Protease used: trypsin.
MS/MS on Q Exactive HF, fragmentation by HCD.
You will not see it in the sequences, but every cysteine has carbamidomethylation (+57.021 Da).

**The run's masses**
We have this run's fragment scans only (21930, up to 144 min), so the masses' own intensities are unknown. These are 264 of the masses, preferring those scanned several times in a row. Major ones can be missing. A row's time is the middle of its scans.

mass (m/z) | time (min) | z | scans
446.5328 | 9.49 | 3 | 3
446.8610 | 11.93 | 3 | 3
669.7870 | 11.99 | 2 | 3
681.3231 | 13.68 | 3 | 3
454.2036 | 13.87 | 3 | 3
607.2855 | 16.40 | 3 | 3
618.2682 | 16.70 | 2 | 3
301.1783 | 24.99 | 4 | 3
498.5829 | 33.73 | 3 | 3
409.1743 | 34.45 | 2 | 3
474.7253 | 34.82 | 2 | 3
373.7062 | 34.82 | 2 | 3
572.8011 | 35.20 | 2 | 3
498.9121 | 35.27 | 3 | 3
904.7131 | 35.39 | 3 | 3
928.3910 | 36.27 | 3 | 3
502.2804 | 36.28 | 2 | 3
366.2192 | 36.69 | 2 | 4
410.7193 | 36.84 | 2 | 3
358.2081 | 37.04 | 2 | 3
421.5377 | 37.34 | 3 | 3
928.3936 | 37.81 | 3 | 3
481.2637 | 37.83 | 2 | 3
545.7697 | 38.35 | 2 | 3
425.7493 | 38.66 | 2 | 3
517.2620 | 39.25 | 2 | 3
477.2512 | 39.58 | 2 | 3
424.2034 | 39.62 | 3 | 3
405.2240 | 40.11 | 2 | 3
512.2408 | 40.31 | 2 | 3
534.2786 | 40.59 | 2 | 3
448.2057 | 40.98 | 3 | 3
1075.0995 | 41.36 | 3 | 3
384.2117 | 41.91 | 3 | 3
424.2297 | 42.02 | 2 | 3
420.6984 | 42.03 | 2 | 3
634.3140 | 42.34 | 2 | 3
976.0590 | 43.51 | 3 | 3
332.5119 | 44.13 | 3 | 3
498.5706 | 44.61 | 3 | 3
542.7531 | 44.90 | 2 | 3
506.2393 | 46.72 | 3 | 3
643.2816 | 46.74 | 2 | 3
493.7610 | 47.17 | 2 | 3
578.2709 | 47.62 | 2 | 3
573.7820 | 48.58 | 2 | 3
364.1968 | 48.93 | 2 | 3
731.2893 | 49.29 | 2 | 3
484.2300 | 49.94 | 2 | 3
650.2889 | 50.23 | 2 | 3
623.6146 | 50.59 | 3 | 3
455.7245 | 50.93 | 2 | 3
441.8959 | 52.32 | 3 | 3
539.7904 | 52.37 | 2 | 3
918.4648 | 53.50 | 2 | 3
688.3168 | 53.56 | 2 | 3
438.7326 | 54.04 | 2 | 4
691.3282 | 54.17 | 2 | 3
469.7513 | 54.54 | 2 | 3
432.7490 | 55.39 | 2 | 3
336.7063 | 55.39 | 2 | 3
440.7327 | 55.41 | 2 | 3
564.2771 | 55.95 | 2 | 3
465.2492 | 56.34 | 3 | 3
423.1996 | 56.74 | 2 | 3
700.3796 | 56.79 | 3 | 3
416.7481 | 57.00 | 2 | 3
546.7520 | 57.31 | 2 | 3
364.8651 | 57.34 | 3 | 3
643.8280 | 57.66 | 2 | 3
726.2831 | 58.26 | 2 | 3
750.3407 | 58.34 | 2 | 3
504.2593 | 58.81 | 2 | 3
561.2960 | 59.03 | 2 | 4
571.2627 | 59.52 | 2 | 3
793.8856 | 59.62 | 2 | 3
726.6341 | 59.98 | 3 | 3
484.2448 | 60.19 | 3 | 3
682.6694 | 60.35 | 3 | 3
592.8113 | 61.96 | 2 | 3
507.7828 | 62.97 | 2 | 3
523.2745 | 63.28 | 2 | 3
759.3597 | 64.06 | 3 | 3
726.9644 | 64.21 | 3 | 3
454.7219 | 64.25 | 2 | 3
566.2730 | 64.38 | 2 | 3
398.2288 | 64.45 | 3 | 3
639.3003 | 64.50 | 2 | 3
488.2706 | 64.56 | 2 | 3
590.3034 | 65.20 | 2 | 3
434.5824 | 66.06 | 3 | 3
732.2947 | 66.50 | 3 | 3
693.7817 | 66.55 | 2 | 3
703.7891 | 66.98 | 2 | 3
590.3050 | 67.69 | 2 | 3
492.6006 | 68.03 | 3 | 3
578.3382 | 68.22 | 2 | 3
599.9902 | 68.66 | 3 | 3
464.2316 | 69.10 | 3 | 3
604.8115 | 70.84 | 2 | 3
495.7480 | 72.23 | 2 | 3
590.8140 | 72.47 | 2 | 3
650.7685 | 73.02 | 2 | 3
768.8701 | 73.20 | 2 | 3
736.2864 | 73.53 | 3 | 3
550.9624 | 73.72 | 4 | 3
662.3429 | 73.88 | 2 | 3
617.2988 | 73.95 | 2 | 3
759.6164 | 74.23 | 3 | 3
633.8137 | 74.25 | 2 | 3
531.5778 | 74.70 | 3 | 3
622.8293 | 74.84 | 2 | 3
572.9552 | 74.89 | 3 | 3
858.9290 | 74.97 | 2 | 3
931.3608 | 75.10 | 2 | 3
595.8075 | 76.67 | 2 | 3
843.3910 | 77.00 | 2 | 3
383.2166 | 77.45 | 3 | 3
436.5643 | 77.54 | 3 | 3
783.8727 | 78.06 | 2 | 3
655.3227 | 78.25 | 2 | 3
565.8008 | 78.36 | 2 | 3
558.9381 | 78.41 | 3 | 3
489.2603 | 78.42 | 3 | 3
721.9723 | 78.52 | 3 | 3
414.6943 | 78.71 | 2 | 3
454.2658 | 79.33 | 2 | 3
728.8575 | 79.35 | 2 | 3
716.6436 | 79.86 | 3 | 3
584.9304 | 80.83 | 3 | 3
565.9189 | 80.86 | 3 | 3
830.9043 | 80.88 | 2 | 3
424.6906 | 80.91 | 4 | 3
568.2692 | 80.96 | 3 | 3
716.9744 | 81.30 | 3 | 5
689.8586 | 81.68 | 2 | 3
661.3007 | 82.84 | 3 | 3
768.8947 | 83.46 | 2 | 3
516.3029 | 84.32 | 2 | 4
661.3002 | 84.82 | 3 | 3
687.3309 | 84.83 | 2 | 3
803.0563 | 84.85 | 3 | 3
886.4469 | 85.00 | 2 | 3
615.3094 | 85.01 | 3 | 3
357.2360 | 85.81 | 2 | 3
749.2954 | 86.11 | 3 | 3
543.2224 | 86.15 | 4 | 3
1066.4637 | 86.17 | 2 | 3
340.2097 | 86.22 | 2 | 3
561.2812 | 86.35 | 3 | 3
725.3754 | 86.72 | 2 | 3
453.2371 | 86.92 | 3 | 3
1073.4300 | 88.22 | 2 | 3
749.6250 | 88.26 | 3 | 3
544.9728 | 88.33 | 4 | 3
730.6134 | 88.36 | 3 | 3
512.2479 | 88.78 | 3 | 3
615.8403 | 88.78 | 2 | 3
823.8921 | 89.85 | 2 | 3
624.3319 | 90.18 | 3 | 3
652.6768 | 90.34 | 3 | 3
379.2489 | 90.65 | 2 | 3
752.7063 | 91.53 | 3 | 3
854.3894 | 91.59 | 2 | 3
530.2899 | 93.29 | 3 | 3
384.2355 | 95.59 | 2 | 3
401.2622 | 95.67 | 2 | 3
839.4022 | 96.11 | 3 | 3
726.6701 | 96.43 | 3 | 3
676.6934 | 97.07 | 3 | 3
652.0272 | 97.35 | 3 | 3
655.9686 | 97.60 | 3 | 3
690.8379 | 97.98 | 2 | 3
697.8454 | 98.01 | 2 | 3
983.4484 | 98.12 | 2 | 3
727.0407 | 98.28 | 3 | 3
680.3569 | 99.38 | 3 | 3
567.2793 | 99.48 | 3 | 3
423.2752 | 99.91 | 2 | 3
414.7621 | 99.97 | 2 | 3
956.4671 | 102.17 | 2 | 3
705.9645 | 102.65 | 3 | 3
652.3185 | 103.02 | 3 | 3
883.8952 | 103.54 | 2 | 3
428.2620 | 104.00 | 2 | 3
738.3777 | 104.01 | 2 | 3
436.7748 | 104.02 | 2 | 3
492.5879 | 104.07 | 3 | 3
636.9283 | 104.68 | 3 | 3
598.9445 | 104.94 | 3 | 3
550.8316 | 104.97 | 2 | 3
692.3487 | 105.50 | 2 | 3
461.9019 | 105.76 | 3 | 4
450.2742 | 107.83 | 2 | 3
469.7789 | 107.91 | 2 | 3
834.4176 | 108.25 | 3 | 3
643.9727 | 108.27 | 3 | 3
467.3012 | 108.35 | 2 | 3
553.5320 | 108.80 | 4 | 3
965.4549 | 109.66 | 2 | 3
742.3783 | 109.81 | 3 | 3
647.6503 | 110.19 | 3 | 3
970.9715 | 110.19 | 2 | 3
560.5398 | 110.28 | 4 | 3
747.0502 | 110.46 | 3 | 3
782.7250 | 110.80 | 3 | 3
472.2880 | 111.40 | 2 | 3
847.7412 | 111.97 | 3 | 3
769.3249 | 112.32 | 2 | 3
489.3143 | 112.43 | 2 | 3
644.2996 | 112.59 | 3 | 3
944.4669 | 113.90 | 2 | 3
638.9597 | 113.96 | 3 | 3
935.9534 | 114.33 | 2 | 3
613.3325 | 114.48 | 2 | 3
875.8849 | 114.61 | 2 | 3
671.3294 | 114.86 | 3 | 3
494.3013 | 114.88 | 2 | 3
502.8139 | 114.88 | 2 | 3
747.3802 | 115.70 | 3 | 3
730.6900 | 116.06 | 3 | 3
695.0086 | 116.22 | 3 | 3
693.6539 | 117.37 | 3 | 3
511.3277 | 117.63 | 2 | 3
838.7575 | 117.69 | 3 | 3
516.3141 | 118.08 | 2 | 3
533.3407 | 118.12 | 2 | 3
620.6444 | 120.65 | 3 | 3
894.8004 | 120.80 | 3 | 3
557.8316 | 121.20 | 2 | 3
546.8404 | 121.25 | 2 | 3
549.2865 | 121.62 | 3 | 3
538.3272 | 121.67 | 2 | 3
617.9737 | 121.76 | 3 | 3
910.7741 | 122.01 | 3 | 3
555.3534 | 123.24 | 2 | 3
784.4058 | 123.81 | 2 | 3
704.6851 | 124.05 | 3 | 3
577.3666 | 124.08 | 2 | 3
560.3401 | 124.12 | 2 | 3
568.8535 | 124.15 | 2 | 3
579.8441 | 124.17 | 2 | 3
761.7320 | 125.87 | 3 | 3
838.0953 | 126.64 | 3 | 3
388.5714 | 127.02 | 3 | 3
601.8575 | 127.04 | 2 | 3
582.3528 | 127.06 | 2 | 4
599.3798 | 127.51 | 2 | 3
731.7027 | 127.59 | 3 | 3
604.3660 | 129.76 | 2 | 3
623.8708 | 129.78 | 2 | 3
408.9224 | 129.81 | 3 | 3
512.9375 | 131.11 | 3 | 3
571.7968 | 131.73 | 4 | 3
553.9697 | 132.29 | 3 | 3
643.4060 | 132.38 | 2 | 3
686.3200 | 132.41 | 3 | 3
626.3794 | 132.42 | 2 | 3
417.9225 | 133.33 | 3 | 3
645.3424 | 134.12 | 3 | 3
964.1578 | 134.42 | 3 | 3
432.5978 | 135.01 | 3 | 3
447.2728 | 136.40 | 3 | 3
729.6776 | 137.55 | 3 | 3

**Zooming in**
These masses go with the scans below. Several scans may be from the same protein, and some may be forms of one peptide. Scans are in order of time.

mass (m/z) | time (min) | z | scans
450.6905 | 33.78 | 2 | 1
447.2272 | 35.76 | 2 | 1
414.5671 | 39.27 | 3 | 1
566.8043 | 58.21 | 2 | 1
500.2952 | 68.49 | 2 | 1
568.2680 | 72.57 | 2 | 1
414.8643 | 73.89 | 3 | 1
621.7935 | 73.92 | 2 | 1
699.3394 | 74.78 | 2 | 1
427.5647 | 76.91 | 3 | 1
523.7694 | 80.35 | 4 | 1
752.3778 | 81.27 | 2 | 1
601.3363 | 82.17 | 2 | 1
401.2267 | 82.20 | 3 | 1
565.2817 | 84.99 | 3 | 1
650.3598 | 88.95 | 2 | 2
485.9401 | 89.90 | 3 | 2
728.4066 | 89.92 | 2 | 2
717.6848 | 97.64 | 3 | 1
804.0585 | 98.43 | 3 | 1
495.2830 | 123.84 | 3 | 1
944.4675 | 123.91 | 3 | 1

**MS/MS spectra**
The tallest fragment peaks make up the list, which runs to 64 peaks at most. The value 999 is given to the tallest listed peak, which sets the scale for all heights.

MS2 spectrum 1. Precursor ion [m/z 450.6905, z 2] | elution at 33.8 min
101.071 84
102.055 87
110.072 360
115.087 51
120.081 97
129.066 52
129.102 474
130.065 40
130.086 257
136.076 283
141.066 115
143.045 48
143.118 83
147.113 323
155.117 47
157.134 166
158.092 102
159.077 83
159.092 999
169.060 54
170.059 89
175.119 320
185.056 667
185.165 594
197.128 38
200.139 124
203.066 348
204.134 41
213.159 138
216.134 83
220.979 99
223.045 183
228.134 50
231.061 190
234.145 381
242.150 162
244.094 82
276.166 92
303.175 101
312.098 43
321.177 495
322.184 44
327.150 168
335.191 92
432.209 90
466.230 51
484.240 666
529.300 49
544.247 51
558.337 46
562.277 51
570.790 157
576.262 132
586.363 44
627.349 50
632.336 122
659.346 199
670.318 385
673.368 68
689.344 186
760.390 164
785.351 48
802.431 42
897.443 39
What each peak is:
129.10 y(1)-H2O
130.09 y(1)-NH3
136.08 Y immonium
147.11 y(1)
159.09 W immonium
203.07 a(2)
216.13 y(2)-H2O
231.06 b(2)
234.15 y(2)
321.18 y(3)
327.15 y(5)-NH3++
466.23 y(4)-H2O
484.24 y(4)
670.32 y(5)
785.35 y(6)
Putative IDs:
1. DDWYSSK (0.99)

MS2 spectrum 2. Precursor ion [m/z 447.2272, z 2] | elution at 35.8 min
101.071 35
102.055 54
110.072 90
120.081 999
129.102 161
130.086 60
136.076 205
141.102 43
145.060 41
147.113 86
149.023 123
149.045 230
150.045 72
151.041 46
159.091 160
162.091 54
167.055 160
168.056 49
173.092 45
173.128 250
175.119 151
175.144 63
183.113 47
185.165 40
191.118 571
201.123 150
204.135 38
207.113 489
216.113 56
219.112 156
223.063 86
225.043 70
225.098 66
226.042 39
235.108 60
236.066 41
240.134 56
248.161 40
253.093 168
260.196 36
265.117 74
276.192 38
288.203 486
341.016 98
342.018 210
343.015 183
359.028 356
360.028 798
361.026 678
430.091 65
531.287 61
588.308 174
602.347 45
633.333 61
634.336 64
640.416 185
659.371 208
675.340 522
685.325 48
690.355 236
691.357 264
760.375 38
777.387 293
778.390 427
What each peak is:
120.08 F immonium
175.12 y(1)
191.12 a(2)
219.11 b(2)
288.20 y(2)
531.29 y(5)
588.31 y(6)
675.34 y(7)
Putative IDs:
1. AFSGGADIR (0.98)

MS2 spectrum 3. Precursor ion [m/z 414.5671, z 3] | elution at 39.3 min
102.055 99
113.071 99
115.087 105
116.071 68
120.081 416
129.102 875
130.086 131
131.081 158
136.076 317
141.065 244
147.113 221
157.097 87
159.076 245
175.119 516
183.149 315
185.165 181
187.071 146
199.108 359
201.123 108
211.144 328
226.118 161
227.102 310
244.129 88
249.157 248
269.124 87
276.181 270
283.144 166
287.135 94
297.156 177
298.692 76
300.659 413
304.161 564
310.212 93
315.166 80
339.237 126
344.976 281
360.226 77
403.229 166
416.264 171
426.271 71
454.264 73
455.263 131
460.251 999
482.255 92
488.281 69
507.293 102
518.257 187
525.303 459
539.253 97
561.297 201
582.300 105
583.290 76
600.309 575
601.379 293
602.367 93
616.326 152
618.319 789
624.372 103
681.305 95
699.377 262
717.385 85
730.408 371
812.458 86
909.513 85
What each peak is:
102.06 E immonium
129.10 internal-VG-CO
157.10 internal-VG
159.08 a(2)
175.12 y(1)
183.15 internal-PL-CO
187.07 b(2)
211.14 internal-PL
244.13 internal-DK
287.14 y(2)-NH3
297.16 b(3)-H2O
300.66 y(6)-H2O++
304.16 y(2)
310.21 internal-PLV
315.17 b(3)
339.24 internal-KPL
403.23 y(3)
454.26 internal-DKPL
455.26 y(9)-H2O++
460.25 y(4)
507.29 b(5)-H2O
525.30 b(5)
561.30 y(5)
600.31 y(6)-H2O
618.32 y(6)
624.37 b(6)
699.38 y(7)-H2O
717.39 y(7)
812.46 y(8)-H2O
909.51 y(9)-H2O
Putative IDs:
1. ADKPLVGTGVER (0.99)

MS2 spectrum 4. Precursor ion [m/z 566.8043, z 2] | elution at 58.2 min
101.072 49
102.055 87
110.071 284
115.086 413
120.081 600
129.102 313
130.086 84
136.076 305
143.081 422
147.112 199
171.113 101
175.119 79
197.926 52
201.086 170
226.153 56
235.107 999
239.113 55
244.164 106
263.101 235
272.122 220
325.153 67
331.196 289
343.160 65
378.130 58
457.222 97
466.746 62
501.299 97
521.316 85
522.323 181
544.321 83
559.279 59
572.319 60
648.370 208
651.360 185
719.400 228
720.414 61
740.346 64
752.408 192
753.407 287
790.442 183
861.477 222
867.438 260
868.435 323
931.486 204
What each peak is:
102.06 E immonium
115.09 a(2)
120.08 F immonium
129.10 y(1)-H2O
130.09 y(1)-NH3
143.08 b(2)
147.11 y(1)
171.11 internal-AV
201.09 internal-AE
226.15 y(2)-H2O
244.16 y(2)
272.12 b(3)
325.15 b(4)-H2O
331.20 y(3)
343.16 b(4)
501.30 y(5)
648.37 y(6)
719.40 y(7)
790.44 y(8)
861.48 y(9)
Putative IDs:
1. AAEAAAFAVSPK (0.99)

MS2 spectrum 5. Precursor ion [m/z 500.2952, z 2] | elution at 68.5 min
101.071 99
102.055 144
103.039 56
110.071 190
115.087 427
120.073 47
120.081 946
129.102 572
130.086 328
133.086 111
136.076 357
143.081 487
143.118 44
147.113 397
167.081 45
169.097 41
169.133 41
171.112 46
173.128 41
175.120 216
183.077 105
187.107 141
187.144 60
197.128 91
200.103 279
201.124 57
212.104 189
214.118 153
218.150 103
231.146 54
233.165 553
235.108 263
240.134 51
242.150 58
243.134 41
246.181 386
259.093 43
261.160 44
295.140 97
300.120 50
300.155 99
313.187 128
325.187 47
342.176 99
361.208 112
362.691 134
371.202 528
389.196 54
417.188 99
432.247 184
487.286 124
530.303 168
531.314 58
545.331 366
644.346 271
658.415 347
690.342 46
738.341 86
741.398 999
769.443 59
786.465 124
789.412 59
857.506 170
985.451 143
What each peak is:
101.07 Q immonium
115.09 a(2)
129.10 y(1)-H2O
130.09 y(1)-NH3
143.08 b(2)
147.11 y(1)
214.12 b(3)
246.18 y(2)
300.16 internal-LAD
313.19 internal-AQI
342.18 b(4)
361.21 y(3)
432.25 y(4)
545.33 y(5)
658.42 y(6)
769.44 y(7)-NH3
786.47 y(7)
857.51 y(8)
Putative IDs:
1. AAAQILADVK (0.99)

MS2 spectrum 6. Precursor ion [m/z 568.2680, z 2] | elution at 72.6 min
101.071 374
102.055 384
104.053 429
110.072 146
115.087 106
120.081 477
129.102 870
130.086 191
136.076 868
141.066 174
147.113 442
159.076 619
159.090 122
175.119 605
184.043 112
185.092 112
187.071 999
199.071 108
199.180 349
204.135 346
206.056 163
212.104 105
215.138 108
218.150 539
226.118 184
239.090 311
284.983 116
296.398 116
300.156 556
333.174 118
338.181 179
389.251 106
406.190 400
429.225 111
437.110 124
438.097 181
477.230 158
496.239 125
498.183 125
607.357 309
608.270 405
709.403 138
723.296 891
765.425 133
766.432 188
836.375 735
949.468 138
What each peak is:
102.06 E immonium
104.05 M immonium
129.10 y(1)-H2O
130.09 y(1)-NH3
147.11 y(1)
159.08 a(2)
187.07 b(2)
204.14 y(2)
300.16 b(3)
406.19 y(4)
477.23 y(5)
608.27 y(6)
723.30 y(7)
836.38 y(8)
949.47 y(9)
Putative IDs:
1. GELLDMASDGK (0.99)

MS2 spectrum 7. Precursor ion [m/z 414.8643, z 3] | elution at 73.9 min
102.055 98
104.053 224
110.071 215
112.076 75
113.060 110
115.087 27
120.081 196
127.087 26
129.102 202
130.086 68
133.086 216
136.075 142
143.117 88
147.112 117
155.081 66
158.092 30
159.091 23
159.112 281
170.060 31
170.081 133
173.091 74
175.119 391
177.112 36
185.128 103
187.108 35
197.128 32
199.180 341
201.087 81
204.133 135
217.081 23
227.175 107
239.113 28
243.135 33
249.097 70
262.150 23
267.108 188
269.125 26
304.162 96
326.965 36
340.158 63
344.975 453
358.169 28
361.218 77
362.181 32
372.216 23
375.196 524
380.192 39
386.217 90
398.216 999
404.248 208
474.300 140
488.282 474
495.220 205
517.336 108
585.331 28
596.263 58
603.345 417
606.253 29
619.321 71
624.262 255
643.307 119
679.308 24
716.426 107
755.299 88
What each peak is:
102.06 E immonium
104.05 M immonium
110.07 H immonium
158.09 y(1)-NH3
175.12 y(1)
239.11 a(2)
249.10 b(2)-H2O
267.11 b(2)
304.16 y(2)
358.17 y(3)-NH3
362.18 b(3)-H2O
375.20 y(3)
380.19 b(3)
488.28 y(4)
495.22 b(4)
596.26 a(5)
606.25 b(5)-H2O
619.32 y(5)
624.26 b(5)
755.30 b(6)
Putative IDs:
1. HELDEMLAER (0.99)

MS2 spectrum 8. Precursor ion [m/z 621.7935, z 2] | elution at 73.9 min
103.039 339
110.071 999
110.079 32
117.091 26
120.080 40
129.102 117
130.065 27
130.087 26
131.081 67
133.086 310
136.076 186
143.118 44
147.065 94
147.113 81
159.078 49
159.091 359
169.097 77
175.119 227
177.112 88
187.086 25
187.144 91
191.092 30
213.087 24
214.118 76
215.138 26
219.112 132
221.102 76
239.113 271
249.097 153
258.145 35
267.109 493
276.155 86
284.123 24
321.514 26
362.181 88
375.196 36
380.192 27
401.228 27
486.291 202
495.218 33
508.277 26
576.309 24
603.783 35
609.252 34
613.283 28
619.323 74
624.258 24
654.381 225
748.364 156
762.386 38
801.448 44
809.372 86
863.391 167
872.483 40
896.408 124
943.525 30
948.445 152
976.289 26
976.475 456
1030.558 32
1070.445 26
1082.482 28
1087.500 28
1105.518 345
The same neutral mass as scan 7, at another charge and at about the same time. The peaks in common include that scan's b(2), b(3), b(4), b(5), y(1), y(3) and y(5).
What each peak is:
110.07 H immonium
175.12 y(1)
239.11 a(2)
249.10 b(2)-H2O
267.11 b(2)
362.18 b(3)-H2O
375.20 y(3)
380.19 b(3)
495.22 b(4)
613.28 precursor-NH3++
619.32 y(5)
624.26 b(5)
748.36 y(6)
863.39 y(7)
976.48 y(8)
1087.50 y(9)-H2O
1105.52 y(9)
Putative IDs:
1. HELDEMLAER (0.99)

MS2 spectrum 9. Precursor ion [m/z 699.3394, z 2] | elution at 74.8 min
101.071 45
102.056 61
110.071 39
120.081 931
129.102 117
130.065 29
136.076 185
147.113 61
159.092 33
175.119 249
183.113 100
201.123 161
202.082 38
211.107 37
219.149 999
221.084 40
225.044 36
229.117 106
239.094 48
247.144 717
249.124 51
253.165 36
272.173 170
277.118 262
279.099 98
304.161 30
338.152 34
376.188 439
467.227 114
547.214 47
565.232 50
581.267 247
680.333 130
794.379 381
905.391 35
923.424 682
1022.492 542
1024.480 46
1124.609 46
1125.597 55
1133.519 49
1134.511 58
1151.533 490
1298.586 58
What each peak is:
102.06 E immonium
120.08 F immonium
136.08 Y immonium
175.12 y(1)
201.12 internal-EV-CO
211.11 internal-EV-H2O
219.15 a(2)
229.12 internal-EV
247.14 b(2)
249.12 internal-FE-CO
277.12 internal-FE
304.16 y(2)
376.19 b(3)
467.23 y(3)
581.27 y(4)
680.33 y(5)
794.38 y(6)
923.42 y(7)
1022.49 y(8)
1133.52 y(9)-H2O
1134.51 y(9)-NH3
1151.53 y(9)
1298.59 y(10)
Putative IDs:
1. VFEVENVNYER (0.99)

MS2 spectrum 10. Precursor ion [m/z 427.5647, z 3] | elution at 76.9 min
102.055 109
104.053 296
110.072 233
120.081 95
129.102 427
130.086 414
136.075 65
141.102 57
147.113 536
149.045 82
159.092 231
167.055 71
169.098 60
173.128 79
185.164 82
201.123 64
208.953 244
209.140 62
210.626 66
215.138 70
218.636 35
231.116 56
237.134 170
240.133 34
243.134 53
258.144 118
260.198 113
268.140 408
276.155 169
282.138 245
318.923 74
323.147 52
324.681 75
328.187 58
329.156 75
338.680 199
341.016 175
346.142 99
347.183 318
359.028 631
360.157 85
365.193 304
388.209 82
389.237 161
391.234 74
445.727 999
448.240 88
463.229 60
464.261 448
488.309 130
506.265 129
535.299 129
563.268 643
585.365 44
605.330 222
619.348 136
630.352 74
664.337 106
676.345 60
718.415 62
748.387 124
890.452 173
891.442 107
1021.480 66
What each peak is:
104.05 M immonium
110.07 H immonium
129.10 y(1)-H2O
130.09 y(1)-NH3
147.11 y(1)
260.20 y(2)
282.14 b(5)++
328.19 internal-IVD
329.16 b(3)
338.68 b(6)++
346.14 internal-VDM
360.16 internal-DMI
388.21 b(7)++
391.23 y(3)
445.73 b(8)++
448.24 internal-GRPH
506.27 y(4)
563.27 b(5)
605.33 y(5)
676.35 b(6)
718.42 y(6)
890.45 b(8)
1021.48 b(9)
Putative IDs:
1. DGRPHIVDMIK (0.99)
Further peaks fit a co-eluting peptide: HVQVAEMVIEK (3+), giving b(2) 237.13, y(2) 276.16, b(3) 365.19, y(3) 389.24, b(4) 464.26, y(4) 488.31, b(5) 535.30, y(5) 619.35, b(6) 664.34, y(6) 748.39

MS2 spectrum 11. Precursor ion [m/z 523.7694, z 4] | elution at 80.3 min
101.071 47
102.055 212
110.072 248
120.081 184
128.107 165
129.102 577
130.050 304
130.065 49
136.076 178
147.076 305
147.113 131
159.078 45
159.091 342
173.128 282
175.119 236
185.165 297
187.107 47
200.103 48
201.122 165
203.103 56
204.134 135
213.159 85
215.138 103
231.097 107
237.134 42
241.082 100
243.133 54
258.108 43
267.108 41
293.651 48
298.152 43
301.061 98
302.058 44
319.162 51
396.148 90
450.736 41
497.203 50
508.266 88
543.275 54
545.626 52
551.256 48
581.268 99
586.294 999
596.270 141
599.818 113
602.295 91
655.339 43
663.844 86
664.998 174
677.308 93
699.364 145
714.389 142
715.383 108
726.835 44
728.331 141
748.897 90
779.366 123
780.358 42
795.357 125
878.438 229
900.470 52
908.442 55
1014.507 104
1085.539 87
What each peak is: none made
Putative IDs: no peptide assigned

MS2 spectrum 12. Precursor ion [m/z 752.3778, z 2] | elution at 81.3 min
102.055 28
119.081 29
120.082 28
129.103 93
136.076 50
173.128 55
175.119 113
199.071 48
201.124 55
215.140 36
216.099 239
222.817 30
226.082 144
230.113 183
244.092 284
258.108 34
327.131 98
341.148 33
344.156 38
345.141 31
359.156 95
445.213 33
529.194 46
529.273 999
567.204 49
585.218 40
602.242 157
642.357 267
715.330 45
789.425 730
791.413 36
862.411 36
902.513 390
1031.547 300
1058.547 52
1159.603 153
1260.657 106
What each peak is:
102.06 E immonium
120.08 F immonium
175.12 y(1)
216.10 a(2)
226.08 b(2)-H2O
230.11 internal-TQ
244.09 b(2)
258.11 internal-QE
327.13 b(3)-H2O
341.15 internal-ETQ-H2O
344.16 y(3)-NH3
345.14 b(3)
359.16 internal-ETQ
529.27 y(5)
585.22 b(5)-NH3
602.24 b(5)
642.36 y(6)
715.33 b(6)
789.43 y(7)
902.51 y(8)
1031.55 y(9)
1159.60 y(10)
1260.66 y(11)
Putative IDs:
1. NETQEIFIPAGER (0.99)

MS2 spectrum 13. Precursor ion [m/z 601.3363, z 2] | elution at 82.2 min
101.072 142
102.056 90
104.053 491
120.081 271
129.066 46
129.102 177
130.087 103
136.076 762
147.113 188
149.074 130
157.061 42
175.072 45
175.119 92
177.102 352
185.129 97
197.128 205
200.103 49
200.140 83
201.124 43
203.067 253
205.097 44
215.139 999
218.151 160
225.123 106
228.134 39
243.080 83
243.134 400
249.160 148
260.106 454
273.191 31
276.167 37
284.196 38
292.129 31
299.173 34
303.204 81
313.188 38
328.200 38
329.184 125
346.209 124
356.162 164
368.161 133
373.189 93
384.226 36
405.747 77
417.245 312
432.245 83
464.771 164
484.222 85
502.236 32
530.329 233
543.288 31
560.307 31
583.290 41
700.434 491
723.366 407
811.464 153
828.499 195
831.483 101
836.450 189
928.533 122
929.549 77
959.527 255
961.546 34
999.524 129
What each peak is:
101.07 Q immonium
102.06 a(1)
104.05 M immonium
129.10 y(1)-H2O
130.09 y(1)-NH3
147.11 y(1)
185.13 internal-AL
200.10 internal-AQ
200.14 y(2)-H2O
201.12 y(2)-NH3
215.14 a(2)
218.15 y(2)
225.12 b(2)-H2O
228.13 internal-QV
243.13 b(2)
260.11 internal-MQ
284.20 internal-VAL
299.17 internal-QVA
313.19 internal-LAQ
328.20 y(3)-H2O
329.18 y(3)-NH3
346.21 y(3)
356.16 b(3)-H2O
373.19 internal-IMQ
384.23 internal-ALAQ
417.25 y(4)
484.22 b(4)-H2O
502.24 b(4)
530.33 y(5)
583.29 b(5)-H2O
700.43 y(7)
811.46 y(8)-NH3
828.50 y(8)
959.53 y(9)
Putative IDs:
1. EIMQVALAQAK (0.99)

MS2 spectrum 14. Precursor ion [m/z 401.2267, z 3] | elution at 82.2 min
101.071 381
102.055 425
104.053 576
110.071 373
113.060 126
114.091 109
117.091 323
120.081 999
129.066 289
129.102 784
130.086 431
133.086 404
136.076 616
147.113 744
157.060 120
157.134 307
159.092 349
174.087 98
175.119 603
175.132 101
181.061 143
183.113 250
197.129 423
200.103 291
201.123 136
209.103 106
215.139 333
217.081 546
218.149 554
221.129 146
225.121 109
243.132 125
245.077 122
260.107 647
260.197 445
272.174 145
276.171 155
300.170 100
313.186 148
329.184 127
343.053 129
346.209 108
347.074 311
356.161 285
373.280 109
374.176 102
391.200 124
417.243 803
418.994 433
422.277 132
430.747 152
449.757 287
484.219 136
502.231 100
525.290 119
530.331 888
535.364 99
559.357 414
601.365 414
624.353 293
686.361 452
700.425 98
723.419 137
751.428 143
Same neutral mass as scan 13, in a different charge state and at about the same time. Recurring here: that scan's b(2), b(4), y(1), y(2), y(3), y(4), y(5) and y(7).
What each peak is:
101.07 Q immonium
102.06 a(1)
104.05 M immonium
129.10 y(1)-H2O
130.09 y(1)-NH3
147.11 y(1)
201.12 y(2)-NH3
215.14 a(2)
218.15 y(2)
225.12 b(2)-H2O
243.13 b(2)
313.19 internal-LAQ
329.18 y(3)-NH3
346.21 y(3)
356.16 b(3)-H2O
374.18 b(3)
417.24 y(4)
484.22 b(4)-H2O
502.23 b(4)
530.33 y(5)
601.37 y(6)
700.43 y(7)
Putative IDs:
1. EIMQVALAQAK (0.99)

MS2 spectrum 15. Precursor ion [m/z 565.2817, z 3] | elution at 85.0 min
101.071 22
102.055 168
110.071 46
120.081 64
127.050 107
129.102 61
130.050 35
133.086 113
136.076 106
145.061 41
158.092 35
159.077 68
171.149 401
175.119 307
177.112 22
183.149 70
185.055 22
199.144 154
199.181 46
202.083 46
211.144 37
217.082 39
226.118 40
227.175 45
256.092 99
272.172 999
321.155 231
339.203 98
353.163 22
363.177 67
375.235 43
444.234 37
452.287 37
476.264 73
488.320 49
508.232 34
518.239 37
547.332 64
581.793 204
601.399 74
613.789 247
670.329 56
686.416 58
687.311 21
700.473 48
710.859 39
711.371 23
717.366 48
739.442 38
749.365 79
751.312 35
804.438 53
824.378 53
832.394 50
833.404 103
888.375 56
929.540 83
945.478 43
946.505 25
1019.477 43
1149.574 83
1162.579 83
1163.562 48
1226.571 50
What each peak is:
102.06 E immonium
110.07 H immonium
127.05 b(2)-H2O
145.06 b(2)
158.09 y(1)-NH3
175.12 y(1)
226.12 internal-PGA
256.09 b(3)-H2O
272.17 y(2)
363.18 internal-PGAH
476.26 internal-PGAHI
518.24 y(4)
670.33 y(6)-H2O
749.37 b(8)
832.39 y(8)
945.48 y(9)
Putative IDs:
1. GSEPGAHILSGAVMDPR (0.90)

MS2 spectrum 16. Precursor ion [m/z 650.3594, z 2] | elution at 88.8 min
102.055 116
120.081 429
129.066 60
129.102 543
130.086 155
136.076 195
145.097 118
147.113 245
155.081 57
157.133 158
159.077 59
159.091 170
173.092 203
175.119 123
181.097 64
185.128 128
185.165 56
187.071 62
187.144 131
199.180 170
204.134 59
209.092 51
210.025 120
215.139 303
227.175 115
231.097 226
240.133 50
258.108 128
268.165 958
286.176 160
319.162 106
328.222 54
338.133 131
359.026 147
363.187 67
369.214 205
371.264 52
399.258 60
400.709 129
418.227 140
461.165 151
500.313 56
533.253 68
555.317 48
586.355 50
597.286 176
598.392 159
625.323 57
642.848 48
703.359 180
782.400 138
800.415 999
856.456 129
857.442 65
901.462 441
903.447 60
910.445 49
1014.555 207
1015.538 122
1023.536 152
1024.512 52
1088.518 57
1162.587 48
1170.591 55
What each peak is:
129.10 y(1)-H2O
130.09 y(1)-NH3
145.10 a(2)
147.11 y(1)
155.08 b(2)-H2O
173.09 b(2)
187.14 internal-TI-CO
199.18 internal-II-CO
204.13 y(2)
215.14 internal-TI
227.18 internal-II
268.17 b(3)-H2O
286.18 b(3)
319.16 y(3)
328.22 internal-TII
369.21 internal-ITPG
371.26 a(4)
399.26 b(4)
400.71 y(8)++
418.23 y(4)
500.31 b(5)
533.25 y(5)
555.32 y(11)-H2O++
597.29 internal-PGLDVD
703.36 y(7)
782.40 y(8)-H2O
800.42 y(8)
901.46 y(9)
1014.56 y(10)
Putative IDs:
1. ATIITPGLDVDGK (0.99)

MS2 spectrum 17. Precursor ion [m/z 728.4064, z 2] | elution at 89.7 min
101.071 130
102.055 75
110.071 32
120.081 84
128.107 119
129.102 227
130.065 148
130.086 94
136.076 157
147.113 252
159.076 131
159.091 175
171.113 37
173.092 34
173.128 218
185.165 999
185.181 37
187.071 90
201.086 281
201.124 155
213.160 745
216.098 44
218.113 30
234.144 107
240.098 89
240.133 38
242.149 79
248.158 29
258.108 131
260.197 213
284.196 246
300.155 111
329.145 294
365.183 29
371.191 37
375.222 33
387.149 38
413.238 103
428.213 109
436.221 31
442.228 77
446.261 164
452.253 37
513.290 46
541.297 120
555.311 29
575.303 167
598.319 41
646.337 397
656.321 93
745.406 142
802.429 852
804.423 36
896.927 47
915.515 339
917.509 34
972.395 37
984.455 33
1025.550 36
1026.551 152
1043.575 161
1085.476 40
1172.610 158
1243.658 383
What each peak is:
101.07 Q immonium
102.06 E immonium
129.10 y(1)-H2O
130.09 y(1)-NH3
147.11 y(1)
159.08 internal-AD-CO
171.11 internal-VA
173.09 internal-AE-CO
185.17 a(2)
187.07 internal-AD
201.09 internal-AE
213.16 b(2)
240.10 internal-EQ-H2O
242.15 internal-QL
258.11 internal-EQ
260.20 y(2)
284.20 b(3)
300.16 internal-VAE
329.15 internal-AEQ
371.19 internal-EQL
375.22 y(3)
387.15 internal-AEAD
413.24 b(4)
428.21 internal-VAEQ
442.23 internal-AEQL
446.26 y(4)
513.29 y(10)-H2O++
541.30 b(5)
575.30 y(5)
646.34 y(6)
745.41 y(7)
802.43 y(8)
915.52 y(9)
1026.55 y(10)-NH3
1043.58 y(10)
1172.61 y(11)
1243.66 y(12)
Putative IDs:
1. IVAEQLGVAEADIK (0.99)

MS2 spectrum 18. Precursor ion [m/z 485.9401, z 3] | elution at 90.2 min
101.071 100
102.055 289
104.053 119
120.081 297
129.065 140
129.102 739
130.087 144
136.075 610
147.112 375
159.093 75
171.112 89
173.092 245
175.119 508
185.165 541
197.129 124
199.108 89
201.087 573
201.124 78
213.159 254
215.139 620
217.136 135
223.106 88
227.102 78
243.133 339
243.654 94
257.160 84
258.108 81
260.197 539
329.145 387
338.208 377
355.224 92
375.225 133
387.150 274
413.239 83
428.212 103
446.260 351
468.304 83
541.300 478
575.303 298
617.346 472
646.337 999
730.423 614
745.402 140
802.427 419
Same neutral mass as scan 17, in a different charge state and at about the same time. The peaks in common include that scan's y(1), y(2), y(3), y(4), y(5), y(6), y(7) and y(8).
What each peak is:
101.07 Q immonium
102.06 E immonium
129.10 y(1)-H2O
130.09 y(1)-NH3
147.11 y(1)
185.17 a(2)
213.16 b(2)
260.20 y(2)
329.15 internal-AEQ
375.23 y(3)
387.15 internal-AEAD
413.24 b(4)
428.21 internal-VAEQ
446.26 y(4)
541.30 b(5)
575.30 y(5)
646.34 y(6)
745.40 y(7)
802.43 y(8)
Putative IDs:
1. IVAEQLGVAEADIK (0.99)

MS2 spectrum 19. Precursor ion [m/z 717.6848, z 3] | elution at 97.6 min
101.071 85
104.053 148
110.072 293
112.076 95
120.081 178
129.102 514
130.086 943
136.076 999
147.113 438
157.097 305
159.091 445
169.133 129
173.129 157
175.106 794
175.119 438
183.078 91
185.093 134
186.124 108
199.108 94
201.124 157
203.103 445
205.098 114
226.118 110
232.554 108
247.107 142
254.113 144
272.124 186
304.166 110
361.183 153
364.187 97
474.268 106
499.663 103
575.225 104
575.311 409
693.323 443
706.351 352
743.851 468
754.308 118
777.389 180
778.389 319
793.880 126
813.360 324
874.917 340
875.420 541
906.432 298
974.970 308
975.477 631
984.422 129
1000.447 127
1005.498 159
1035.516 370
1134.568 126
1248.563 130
What each peak is:
101.07 Q immonium
104.05 M immonium
110.07 H immonium
136.08 Y immonium
173.13 internal-SL-CO
175.11 a(2)
175.12 y(1)
185.09 b(2)-H2O
201.12 internal-SL
203.10 b(2)
272.12 b(3)-H2O
361.18 y(3)
364.19 internal-SLY
474.27 y(4)
575.31 y(5)
693.32 y(12)++
706.35 y(6)
743.85 y(13)++
777.39 y(7)
874.92 y(15)++
875.42 y(15)++ 13C
906.43 y(8)
974.97 y(17)++
975.48 y(17)++ 13C
1005.50 y(9)
Putative IDs:
1. TTSLYVTHDQVEAMTLADR (0.99)

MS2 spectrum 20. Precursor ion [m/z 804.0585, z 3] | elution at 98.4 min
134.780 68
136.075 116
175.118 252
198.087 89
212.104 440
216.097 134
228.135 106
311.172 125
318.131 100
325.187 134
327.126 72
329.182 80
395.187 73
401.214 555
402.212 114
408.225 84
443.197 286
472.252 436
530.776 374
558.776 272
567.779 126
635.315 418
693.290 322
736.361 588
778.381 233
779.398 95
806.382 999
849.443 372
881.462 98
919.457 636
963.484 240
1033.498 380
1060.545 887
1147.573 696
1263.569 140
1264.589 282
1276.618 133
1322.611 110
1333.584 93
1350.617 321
What each peak is:
136.08 Y immonium
175.12 y(1)
198.09 internal-NT-H2O
212.10 internal-PN
216.10 internal-NT
228.14 internal-LN
311.17 internal-LNT-H2O
318.13 internal-TES
325.19 internal-PNL
329.18 internal-LNT
395.19 b(7)-NH3++
401.21 y(3)
443.20 b(4)
472.25 y(4)
530.78 y(9)++
558.78 b(10)-H2O++
567.78 b(10)++
635.32 y(5)
693.29 b(6)
736.36 y(6)
778.38 a(7)
806.38 b(7)
849.44 y(7)
919.46 b(8)
963.48 y(8)
1033.50 b(9)
1060.55 y(9)
1147.57 y(10)
1276.62 y(11)
1333.58 b(12)-NH3
1350.62 b(12)
Putative IDs:
1. RGNDYSILNTESPNLTYAPER (0.99)

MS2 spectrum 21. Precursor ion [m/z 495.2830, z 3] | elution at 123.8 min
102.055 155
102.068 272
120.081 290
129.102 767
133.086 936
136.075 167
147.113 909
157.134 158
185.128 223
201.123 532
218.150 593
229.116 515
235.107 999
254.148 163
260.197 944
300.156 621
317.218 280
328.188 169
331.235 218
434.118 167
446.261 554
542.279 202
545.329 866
What each peak is:
102.06 E immonium
129.10 y(1)-H2O
147.11 y(1)
157.13 internal-AL-CO
185.13 internal-AL
201.12 a(2)
218.15 y(2)
229.12 b(2)
300.16 b(3)
317.22 y(3)
328.19 internal-VEV
446.26 y(4)
542.28 b(5)
545.33 y(5)
Putative IDs:
1. VEALEVANLVEVAK (0.99)

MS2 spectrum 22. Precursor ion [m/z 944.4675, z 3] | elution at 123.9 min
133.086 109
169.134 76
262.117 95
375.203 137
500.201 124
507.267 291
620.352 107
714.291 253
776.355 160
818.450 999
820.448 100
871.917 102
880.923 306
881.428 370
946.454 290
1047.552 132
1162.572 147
What each peak is:
262.12 b(2)
375.20 b(3)
500.20 internal-PGTDE
507.27 y(4)
620.35 y(5)
776.36 b(7)
818.45 y(7)
871.92 y(16)-H2O++
880.92 y(16)++
881.43 y(16)++ 13C
1047.55 y(9)
1162.57 y(10)
Putative IDs:
1. NFIADNTPVVPGTDEVDTQPTLGFQR (0.90)

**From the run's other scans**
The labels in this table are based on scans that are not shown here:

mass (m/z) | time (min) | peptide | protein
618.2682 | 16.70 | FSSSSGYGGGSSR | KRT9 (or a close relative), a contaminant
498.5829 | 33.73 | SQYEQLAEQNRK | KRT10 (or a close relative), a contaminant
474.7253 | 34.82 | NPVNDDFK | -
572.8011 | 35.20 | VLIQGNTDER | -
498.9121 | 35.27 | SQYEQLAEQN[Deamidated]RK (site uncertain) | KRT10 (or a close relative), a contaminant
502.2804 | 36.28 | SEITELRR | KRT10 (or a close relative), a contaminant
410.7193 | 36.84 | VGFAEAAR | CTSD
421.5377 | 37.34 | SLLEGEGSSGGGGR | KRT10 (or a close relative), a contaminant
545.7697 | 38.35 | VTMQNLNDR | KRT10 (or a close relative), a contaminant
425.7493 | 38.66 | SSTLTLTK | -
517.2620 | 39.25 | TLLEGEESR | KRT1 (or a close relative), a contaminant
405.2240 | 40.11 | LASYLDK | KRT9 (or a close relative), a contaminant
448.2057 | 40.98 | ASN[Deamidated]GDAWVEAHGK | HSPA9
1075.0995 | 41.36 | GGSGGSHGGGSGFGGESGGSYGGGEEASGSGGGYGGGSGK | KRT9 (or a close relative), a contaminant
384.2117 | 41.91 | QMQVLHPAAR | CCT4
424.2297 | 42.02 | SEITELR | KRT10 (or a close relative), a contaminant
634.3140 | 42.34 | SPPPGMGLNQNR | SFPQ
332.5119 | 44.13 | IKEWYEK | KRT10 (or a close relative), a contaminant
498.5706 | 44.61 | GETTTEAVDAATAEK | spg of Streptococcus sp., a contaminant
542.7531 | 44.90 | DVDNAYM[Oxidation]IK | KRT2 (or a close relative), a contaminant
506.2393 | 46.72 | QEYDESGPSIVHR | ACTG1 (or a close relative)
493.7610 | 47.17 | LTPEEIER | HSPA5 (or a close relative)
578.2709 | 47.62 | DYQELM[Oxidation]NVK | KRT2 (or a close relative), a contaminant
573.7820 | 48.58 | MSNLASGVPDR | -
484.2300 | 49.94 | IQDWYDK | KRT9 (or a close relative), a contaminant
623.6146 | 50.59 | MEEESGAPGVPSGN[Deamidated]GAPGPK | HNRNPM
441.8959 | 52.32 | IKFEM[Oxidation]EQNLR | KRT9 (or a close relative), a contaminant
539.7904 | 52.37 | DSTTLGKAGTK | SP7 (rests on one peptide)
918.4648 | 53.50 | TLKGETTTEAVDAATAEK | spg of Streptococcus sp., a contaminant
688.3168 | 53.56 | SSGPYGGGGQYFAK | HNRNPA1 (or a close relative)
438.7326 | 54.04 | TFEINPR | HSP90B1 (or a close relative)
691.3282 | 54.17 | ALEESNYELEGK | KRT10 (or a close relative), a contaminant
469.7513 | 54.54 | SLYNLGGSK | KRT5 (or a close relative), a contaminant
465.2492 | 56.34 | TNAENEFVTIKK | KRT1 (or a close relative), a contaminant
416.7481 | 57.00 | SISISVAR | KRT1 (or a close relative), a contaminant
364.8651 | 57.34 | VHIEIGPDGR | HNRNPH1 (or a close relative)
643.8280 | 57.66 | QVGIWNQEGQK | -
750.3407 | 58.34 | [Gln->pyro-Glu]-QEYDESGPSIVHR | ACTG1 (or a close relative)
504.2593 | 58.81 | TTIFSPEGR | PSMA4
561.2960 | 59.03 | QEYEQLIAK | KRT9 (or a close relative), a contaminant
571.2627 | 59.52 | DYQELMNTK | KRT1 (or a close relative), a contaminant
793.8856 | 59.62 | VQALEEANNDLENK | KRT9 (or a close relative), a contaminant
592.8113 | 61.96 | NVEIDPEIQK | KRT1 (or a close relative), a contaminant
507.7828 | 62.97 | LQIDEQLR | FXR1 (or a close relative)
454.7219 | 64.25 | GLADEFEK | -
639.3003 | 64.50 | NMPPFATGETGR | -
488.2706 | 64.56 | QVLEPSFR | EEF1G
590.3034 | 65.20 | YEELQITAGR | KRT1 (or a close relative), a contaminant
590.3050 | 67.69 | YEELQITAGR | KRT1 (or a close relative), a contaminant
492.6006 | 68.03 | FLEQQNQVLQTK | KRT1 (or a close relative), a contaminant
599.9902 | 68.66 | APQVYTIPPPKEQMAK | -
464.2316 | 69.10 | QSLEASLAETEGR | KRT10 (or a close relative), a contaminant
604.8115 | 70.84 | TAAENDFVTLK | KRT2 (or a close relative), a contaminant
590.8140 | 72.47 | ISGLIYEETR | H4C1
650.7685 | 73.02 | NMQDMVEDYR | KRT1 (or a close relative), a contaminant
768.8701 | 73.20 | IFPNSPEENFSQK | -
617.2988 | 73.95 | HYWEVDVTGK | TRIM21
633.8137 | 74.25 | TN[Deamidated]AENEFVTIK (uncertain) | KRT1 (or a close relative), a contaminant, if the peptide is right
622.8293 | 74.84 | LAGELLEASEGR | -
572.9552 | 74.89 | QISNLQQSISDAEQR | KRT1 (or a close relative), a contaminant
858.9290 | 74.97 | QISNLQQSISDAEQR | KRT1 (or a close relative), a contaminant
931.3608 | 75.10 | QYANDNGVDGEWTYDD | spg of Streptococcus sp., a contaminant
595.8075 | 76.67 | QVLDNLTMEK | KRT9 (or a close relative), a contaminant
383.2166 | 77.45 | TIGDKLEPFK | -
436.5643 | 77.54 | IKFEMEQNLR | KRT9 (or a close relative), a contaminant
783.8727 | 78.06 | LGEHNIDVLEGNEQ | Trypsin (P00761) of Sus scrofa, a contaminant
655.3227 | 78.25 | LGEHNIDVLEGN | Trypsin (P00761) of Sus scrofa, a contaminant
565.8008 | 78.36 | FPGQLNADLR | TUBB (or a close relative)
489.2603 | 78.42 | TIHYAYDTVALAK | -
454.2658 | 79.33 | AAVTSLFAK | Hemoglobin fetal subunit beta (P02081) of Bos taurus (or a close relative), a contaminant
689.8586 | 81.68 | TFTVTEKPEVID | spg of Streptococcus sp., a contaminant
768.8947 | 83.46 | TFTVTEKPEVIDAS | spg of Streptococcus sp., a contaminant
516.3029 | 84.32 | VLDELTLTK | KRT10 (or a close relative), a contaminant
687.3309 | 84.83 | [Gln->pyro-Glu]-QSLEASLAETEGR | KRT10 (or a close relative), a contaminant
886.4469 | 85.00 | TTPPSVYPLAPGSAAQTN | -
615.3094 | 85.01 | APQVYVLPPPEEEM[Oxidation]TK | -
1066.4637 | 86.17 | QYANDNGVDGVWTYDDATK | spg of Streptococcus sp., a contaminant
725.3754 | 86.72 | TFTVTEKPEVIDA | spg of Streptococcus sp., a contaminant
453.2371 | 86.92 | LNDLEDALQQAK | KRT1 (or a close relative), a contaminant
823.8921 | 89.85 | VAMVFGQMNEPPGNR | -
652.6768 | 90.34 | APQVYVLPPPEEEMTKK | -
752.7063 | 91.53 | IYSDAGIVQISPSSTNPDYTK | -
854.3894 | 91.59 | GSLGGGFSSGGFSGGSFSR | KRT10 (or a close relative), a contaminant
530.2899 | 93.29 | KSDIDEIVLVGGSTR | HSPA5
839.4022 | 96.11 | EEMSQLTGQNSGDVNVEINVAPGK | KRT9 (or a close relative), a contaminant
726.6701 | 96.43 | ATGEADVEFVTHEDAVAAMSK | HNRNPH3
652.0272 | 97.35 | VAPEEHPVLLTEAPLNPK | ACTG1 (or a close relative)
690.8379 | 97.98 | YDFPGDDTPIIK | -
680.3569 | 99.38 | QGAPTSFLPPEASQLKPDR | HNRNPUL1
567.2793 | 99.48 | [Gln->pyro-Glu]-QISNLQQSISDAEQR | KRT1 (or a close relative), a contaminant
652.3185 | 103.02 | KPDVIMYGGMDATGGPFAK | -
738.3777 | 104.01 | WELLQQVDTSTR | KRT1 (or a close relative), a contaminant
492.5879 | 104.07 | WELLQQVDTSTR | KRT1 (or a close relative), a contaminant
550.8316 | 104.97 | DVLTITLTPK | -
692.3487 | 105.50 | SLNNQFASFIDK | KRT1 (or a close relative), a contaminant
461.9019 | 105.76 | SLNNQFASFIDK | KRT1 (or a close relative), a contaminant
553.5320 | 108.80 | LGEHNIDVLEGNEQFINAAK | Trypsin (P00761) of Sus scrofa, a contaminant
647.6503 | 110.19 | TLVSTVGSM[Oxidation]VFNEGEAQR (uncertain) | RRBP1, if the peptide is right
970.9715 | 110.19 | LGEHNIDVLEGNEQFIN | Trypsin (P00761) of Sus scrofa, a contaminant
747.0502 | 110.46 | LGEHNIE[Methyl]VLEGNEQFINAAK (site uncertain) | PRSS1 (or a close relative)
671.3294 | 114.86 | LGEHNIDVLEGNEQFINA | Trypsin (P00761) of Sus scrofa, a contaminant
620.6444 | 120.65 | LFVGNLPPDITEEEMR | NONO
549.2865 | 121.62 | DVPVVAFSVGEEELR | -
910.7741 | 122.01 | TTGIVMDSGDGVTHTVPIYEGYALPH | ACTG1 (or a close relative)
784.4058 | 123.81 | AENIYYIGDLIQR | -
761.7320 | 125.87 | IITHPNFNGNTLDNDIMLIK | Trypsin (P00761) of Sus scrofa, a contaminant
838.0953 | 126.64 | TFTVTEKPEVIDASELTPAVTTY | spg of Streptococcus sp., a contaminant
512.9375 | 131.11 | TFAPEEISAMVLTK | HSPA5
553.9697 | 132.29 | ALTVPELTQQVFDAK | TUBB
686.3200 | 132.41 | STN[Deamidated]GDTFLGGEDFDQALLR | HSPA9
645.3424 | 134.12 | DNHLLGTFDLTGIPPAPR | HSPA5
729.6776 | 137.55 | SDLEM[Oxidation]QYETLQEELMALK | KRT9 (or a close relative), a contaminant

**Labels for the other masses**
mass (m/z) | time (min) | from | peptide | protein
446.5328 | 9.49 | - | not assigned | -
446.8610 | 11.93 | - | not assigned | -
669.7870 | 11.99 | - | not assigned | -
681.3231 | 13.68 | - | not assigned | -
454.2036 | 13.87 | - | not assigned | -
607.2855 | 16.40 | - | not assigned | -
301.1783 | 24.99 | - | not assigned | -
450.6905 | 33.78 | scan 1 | DDWYSSK | -
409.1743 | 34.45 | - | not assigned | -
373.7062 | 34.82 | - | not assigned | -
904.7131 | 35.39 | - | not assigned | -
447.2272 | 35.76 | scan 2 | AFSGGADIR | -
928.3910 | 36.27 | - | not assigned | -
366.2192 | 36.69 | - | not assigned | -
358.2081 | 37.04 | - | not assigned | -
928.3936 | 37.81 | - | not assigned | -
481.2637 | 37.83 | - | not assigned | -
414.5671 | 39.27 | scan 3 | ADKPLVGTGVER | -
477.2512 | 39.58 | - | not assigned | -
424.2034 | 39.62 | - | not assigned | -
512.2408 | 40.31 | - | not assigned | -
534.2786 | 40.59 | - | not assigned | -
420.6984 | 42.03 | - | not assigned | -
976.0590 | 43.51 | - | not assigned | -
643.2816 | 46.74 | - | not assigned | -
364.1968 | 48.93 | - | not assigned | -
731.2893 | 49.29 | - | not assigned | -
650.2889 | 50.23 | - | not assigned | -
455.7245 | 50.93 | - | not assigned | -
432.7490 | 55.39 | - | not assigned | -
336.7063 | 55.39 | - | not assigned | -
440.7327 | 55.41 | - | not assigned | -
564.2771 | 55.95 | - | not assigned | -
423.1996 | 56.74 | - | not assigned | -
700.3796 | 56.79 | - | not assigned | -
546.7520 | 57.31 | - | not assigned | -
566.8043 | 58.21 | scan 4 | AAEAAAFAVSPK | -
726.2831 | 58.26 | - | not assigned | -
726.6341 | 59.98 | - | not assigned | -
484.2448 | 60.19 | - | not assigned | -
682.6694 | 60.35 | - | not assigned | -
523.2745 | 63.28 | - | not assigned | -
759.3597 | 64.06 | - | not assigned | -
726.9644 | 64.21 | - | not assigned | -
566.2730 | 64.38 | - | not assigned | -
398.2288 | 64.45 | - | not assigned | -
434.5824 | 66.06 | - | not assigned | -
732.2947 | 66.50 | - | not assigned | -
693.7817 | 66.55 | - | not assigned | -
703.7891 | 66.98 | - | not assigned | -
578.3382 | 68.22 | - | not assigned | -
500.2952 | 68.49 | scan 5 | AAAQILADVK | -
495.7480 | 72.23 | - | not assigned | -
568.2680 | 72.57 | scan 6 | GELLDMASDGK | -
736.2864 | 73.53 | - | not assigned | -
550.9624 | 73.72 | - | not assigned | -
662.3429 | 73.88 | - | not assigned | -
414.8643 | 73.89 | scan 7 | HELDEMLAER | -
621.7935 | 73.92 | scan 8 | HELDEMLAER | -
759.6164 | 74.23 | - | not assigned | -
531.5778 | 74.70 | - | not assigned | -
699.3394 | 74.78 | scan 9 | VFEVENVNYER | -
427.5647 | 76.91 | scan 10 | DGRPHIVDMIK | -
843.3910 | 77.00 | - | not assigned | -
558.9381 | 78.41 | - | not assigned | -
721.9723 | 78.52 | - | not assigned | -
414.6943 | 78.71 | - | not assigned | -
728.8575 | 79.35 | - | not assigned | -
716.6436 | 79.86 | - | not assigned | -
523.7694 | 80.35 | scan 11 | not assigned | -
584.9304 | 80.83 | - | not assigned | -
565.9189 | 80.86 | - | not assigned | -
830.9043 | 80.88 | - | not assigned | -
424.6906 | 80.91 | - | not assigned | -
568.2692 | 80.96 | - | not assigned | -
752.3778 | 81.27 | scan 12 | NETQEIFIPAGER | -
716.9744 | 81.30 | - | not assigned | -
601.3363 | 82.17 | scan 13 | EIMQVALAQAK | -
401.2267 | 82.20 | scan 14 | EIMQVALAQAK | -
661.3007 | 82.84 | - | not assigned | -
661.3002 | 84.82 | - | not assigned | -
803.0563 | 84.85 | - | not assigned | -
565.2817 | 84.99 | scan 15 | GSEPGAHILSGAVMDPR | -
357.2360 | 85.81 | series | probably a PEG-type polymer or detergent, one of a series 44.026 Da apart in neutral mass | -
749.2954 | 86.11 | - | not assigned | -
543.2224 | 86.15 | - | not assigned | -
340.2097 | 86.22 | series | probably a PEG-type polymer or detergent, one of a series 44.026 Da apart in neutral mass | -
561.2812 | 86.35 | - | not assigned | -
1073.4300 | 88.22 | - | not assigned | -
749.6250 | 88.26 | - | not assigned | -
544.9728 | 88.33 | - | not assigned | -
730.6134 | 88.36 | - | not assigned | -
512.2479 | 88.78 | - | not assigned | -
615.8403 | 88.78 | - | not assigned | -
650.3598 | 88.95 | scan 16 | ATIITPGLDVDGK | -
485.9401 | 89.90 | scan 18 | IVAEQLGVAEADIK | -
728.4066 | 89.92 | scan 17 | IVAEQLGVAEADIK | -
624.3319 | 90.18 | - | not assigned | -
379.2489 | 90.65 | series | probably a PEG-type polymer or detergent, one of a series 44.026 Da apart in neutral mass | -
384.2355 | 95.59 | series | probably a PEG-type polymer or detergent, one of a series 44.026 Da apart in neutral mass | -
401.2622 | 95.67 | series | probably a PEG-type polymer or detergent, one of a series 44.026 Da apart in neutral mass | -
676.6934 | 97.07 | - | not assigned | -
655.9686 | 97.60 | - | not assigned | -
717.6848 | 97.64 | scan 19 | TTSLYVTHDQVEAMTLADR | -
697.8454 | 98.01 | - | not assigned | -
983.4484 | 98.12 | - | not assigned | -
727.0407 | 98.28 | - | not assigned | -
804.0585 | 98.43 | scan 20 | RGNDYSILNTESPNLTYAPER | -
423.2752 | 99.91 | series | probably a PEG-type polymer or detergent, one of a series 44.026 Da apart in neutral mass | -
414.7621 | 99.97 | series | probably a PEG-type polymer or detergent, one of a series 44.026 Da apart in neutral mass | -
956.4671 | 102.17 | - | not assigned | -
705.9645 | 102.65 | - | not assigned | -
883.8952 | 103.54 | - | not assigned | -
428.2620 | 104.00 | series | probably a PEG-type polymer or detergent, one of a series 44.026 Da apart in neutral mass | -
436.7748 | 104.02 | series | probably a PEG-type polymer or detergent, one of a series 44.026 Da apart in neutral mass | -
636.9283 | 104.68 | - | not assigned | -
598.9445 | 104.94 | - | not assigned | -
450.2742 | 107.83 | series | probably a PEG-type polymer or detergent, one of a series 44.026 Da apart in neutral mass | -
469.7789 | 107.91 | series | probably a PEG-type polymer or detergent, one of a series 44.026 Da apart in neutral mass | -
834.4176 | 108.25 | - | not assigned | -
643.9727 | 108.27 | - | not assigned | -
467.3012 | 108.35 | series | probably a PEG-type polymer or detergent, one of a series 44.026 Da apart in neutral mass | -
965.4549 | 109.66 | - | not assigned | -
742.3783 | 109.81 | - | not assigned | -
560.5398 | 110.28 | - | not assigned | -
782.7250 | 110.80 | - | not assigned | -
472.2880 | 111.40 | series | probably a PEG-type polymer or detergent, one of a series 44.026 Da apart in neutral mass | -
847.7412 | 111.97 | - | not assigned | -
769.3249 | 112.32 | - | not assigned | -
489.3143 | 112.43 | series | probably a PEG-type polymer or detergent, one of a series 44.026 Da apart in neutral mass | -
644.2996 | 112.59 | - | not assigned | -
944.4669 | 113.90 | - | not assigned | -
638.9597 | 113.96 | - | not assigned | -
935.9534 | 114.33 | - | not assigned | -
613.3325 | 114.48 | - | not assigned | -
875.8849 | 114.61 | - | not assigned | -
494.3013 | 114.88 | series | probably a PEG-type polymer or detergent, one of a series 44.026 Da apart in neutral mass | -
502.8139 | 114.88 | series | probably a PEG-type polymer or detergent, one of a series 44.026 Da apart in neutral mass | -
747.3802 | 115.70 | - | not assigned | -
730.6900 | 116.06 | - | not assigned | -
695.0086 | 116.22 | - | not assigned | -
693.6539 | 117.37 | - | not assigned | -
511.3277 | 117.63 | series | probably a PEG-type polymer or detergent, one of a series 44.026 Da apart in neutral mass | -
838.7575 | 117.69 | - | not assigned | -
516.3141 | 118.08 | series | probably a PEG-type polymer or detergent, one of a series 44.026 Da apart in neutral mass | -
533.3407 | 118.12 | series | probably a PEG-type polymer or detergent, one of a series 44.026 Da apart in neutral mass | -
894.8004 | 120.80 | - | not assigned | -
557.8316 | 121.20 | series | probably a PEG-type polymer or detergent, one of a series 44.026 Da apart in neutral mass | -
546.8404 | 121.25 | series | probably a PEG-type polymer or detergent, one of a series 44.026 Da apart in neutral mass | -
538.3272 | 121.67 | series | probably a PEG-type polymer or detergent, one of a series 44.026 Da apart in neutral mass | -
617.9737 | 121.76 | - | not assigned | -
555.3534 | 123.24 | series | probably a PEG-type polymer or detergent, one of a series 44.026 Da apart in neutral mass | -
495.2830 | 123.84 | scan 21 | VEALEVANLVEVAK | -
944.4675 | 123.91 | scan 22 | NFIADNTPVVPGTDEVDTQPTLGFQR | -
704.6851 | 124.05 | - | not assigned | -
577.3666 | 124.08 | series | probably a PEG-type polymer or detergent, one of a series 44.026 Da apart in neutral mass | -
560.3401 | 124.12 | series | probably a PEG-type polymer or detergent, one of a series 44.026 Da apart in neutral mass | -
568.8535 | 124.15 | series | probably a PEG-type polymer or detergent, one of a series 44.026 Da apart in neutral mass | -
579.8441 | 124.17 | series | probably a PEG-type polymer or detergent, one of a series 44.026 Da apart in neutral mass | -
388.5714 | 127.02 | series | probably a PEG-type polymer or detergent, one of a series 44.026 Da apart in neutral mass | -
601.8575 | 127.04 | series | probably a PEG-type polymer or detergent, one of a series 44.026 Da apart in neutral mass | -
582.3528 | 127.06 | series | probably a PEG-type polymer or detergent, one of a series 44.026 Da apart in neutral mass | -
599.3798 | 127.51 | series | probably a PEG-type polymer or detergent, one of a series 44.026 Da apart in neutral mass | -
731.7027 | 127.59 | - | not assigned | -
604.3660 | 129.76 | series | probably a PEG-type polymer or detergent, one of a series 44.026 Da apart in neutral mass | -
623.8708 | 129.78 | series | probably a PEG-type polymer or detergent, one of a series 44.026 Da apart in neutral mass | -
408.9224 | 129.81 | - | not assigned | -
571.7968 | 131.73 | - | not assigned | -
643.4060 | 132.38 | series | probably a PEG-type polymer or detergent, one of a series 44.026 Da apart in neutral mass | -
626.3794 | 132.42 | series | probably a PEG-type polymer or detergent, one of a series 44.026 Da apart in neutral mass | -
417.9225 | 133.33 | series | probably a PEG-type polymer or detergent, one of a series 44.026 Da apart in neutral mass | -
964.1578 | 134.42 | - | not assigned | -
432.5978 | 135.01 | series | probably a PEG-type polymer or detergent, one of a series 44.026 Da apart in neutral mass | -
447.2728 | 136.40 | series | probably a PEG-type polymer or detergent, one of a series 44.026 Da apart in neutral mass | -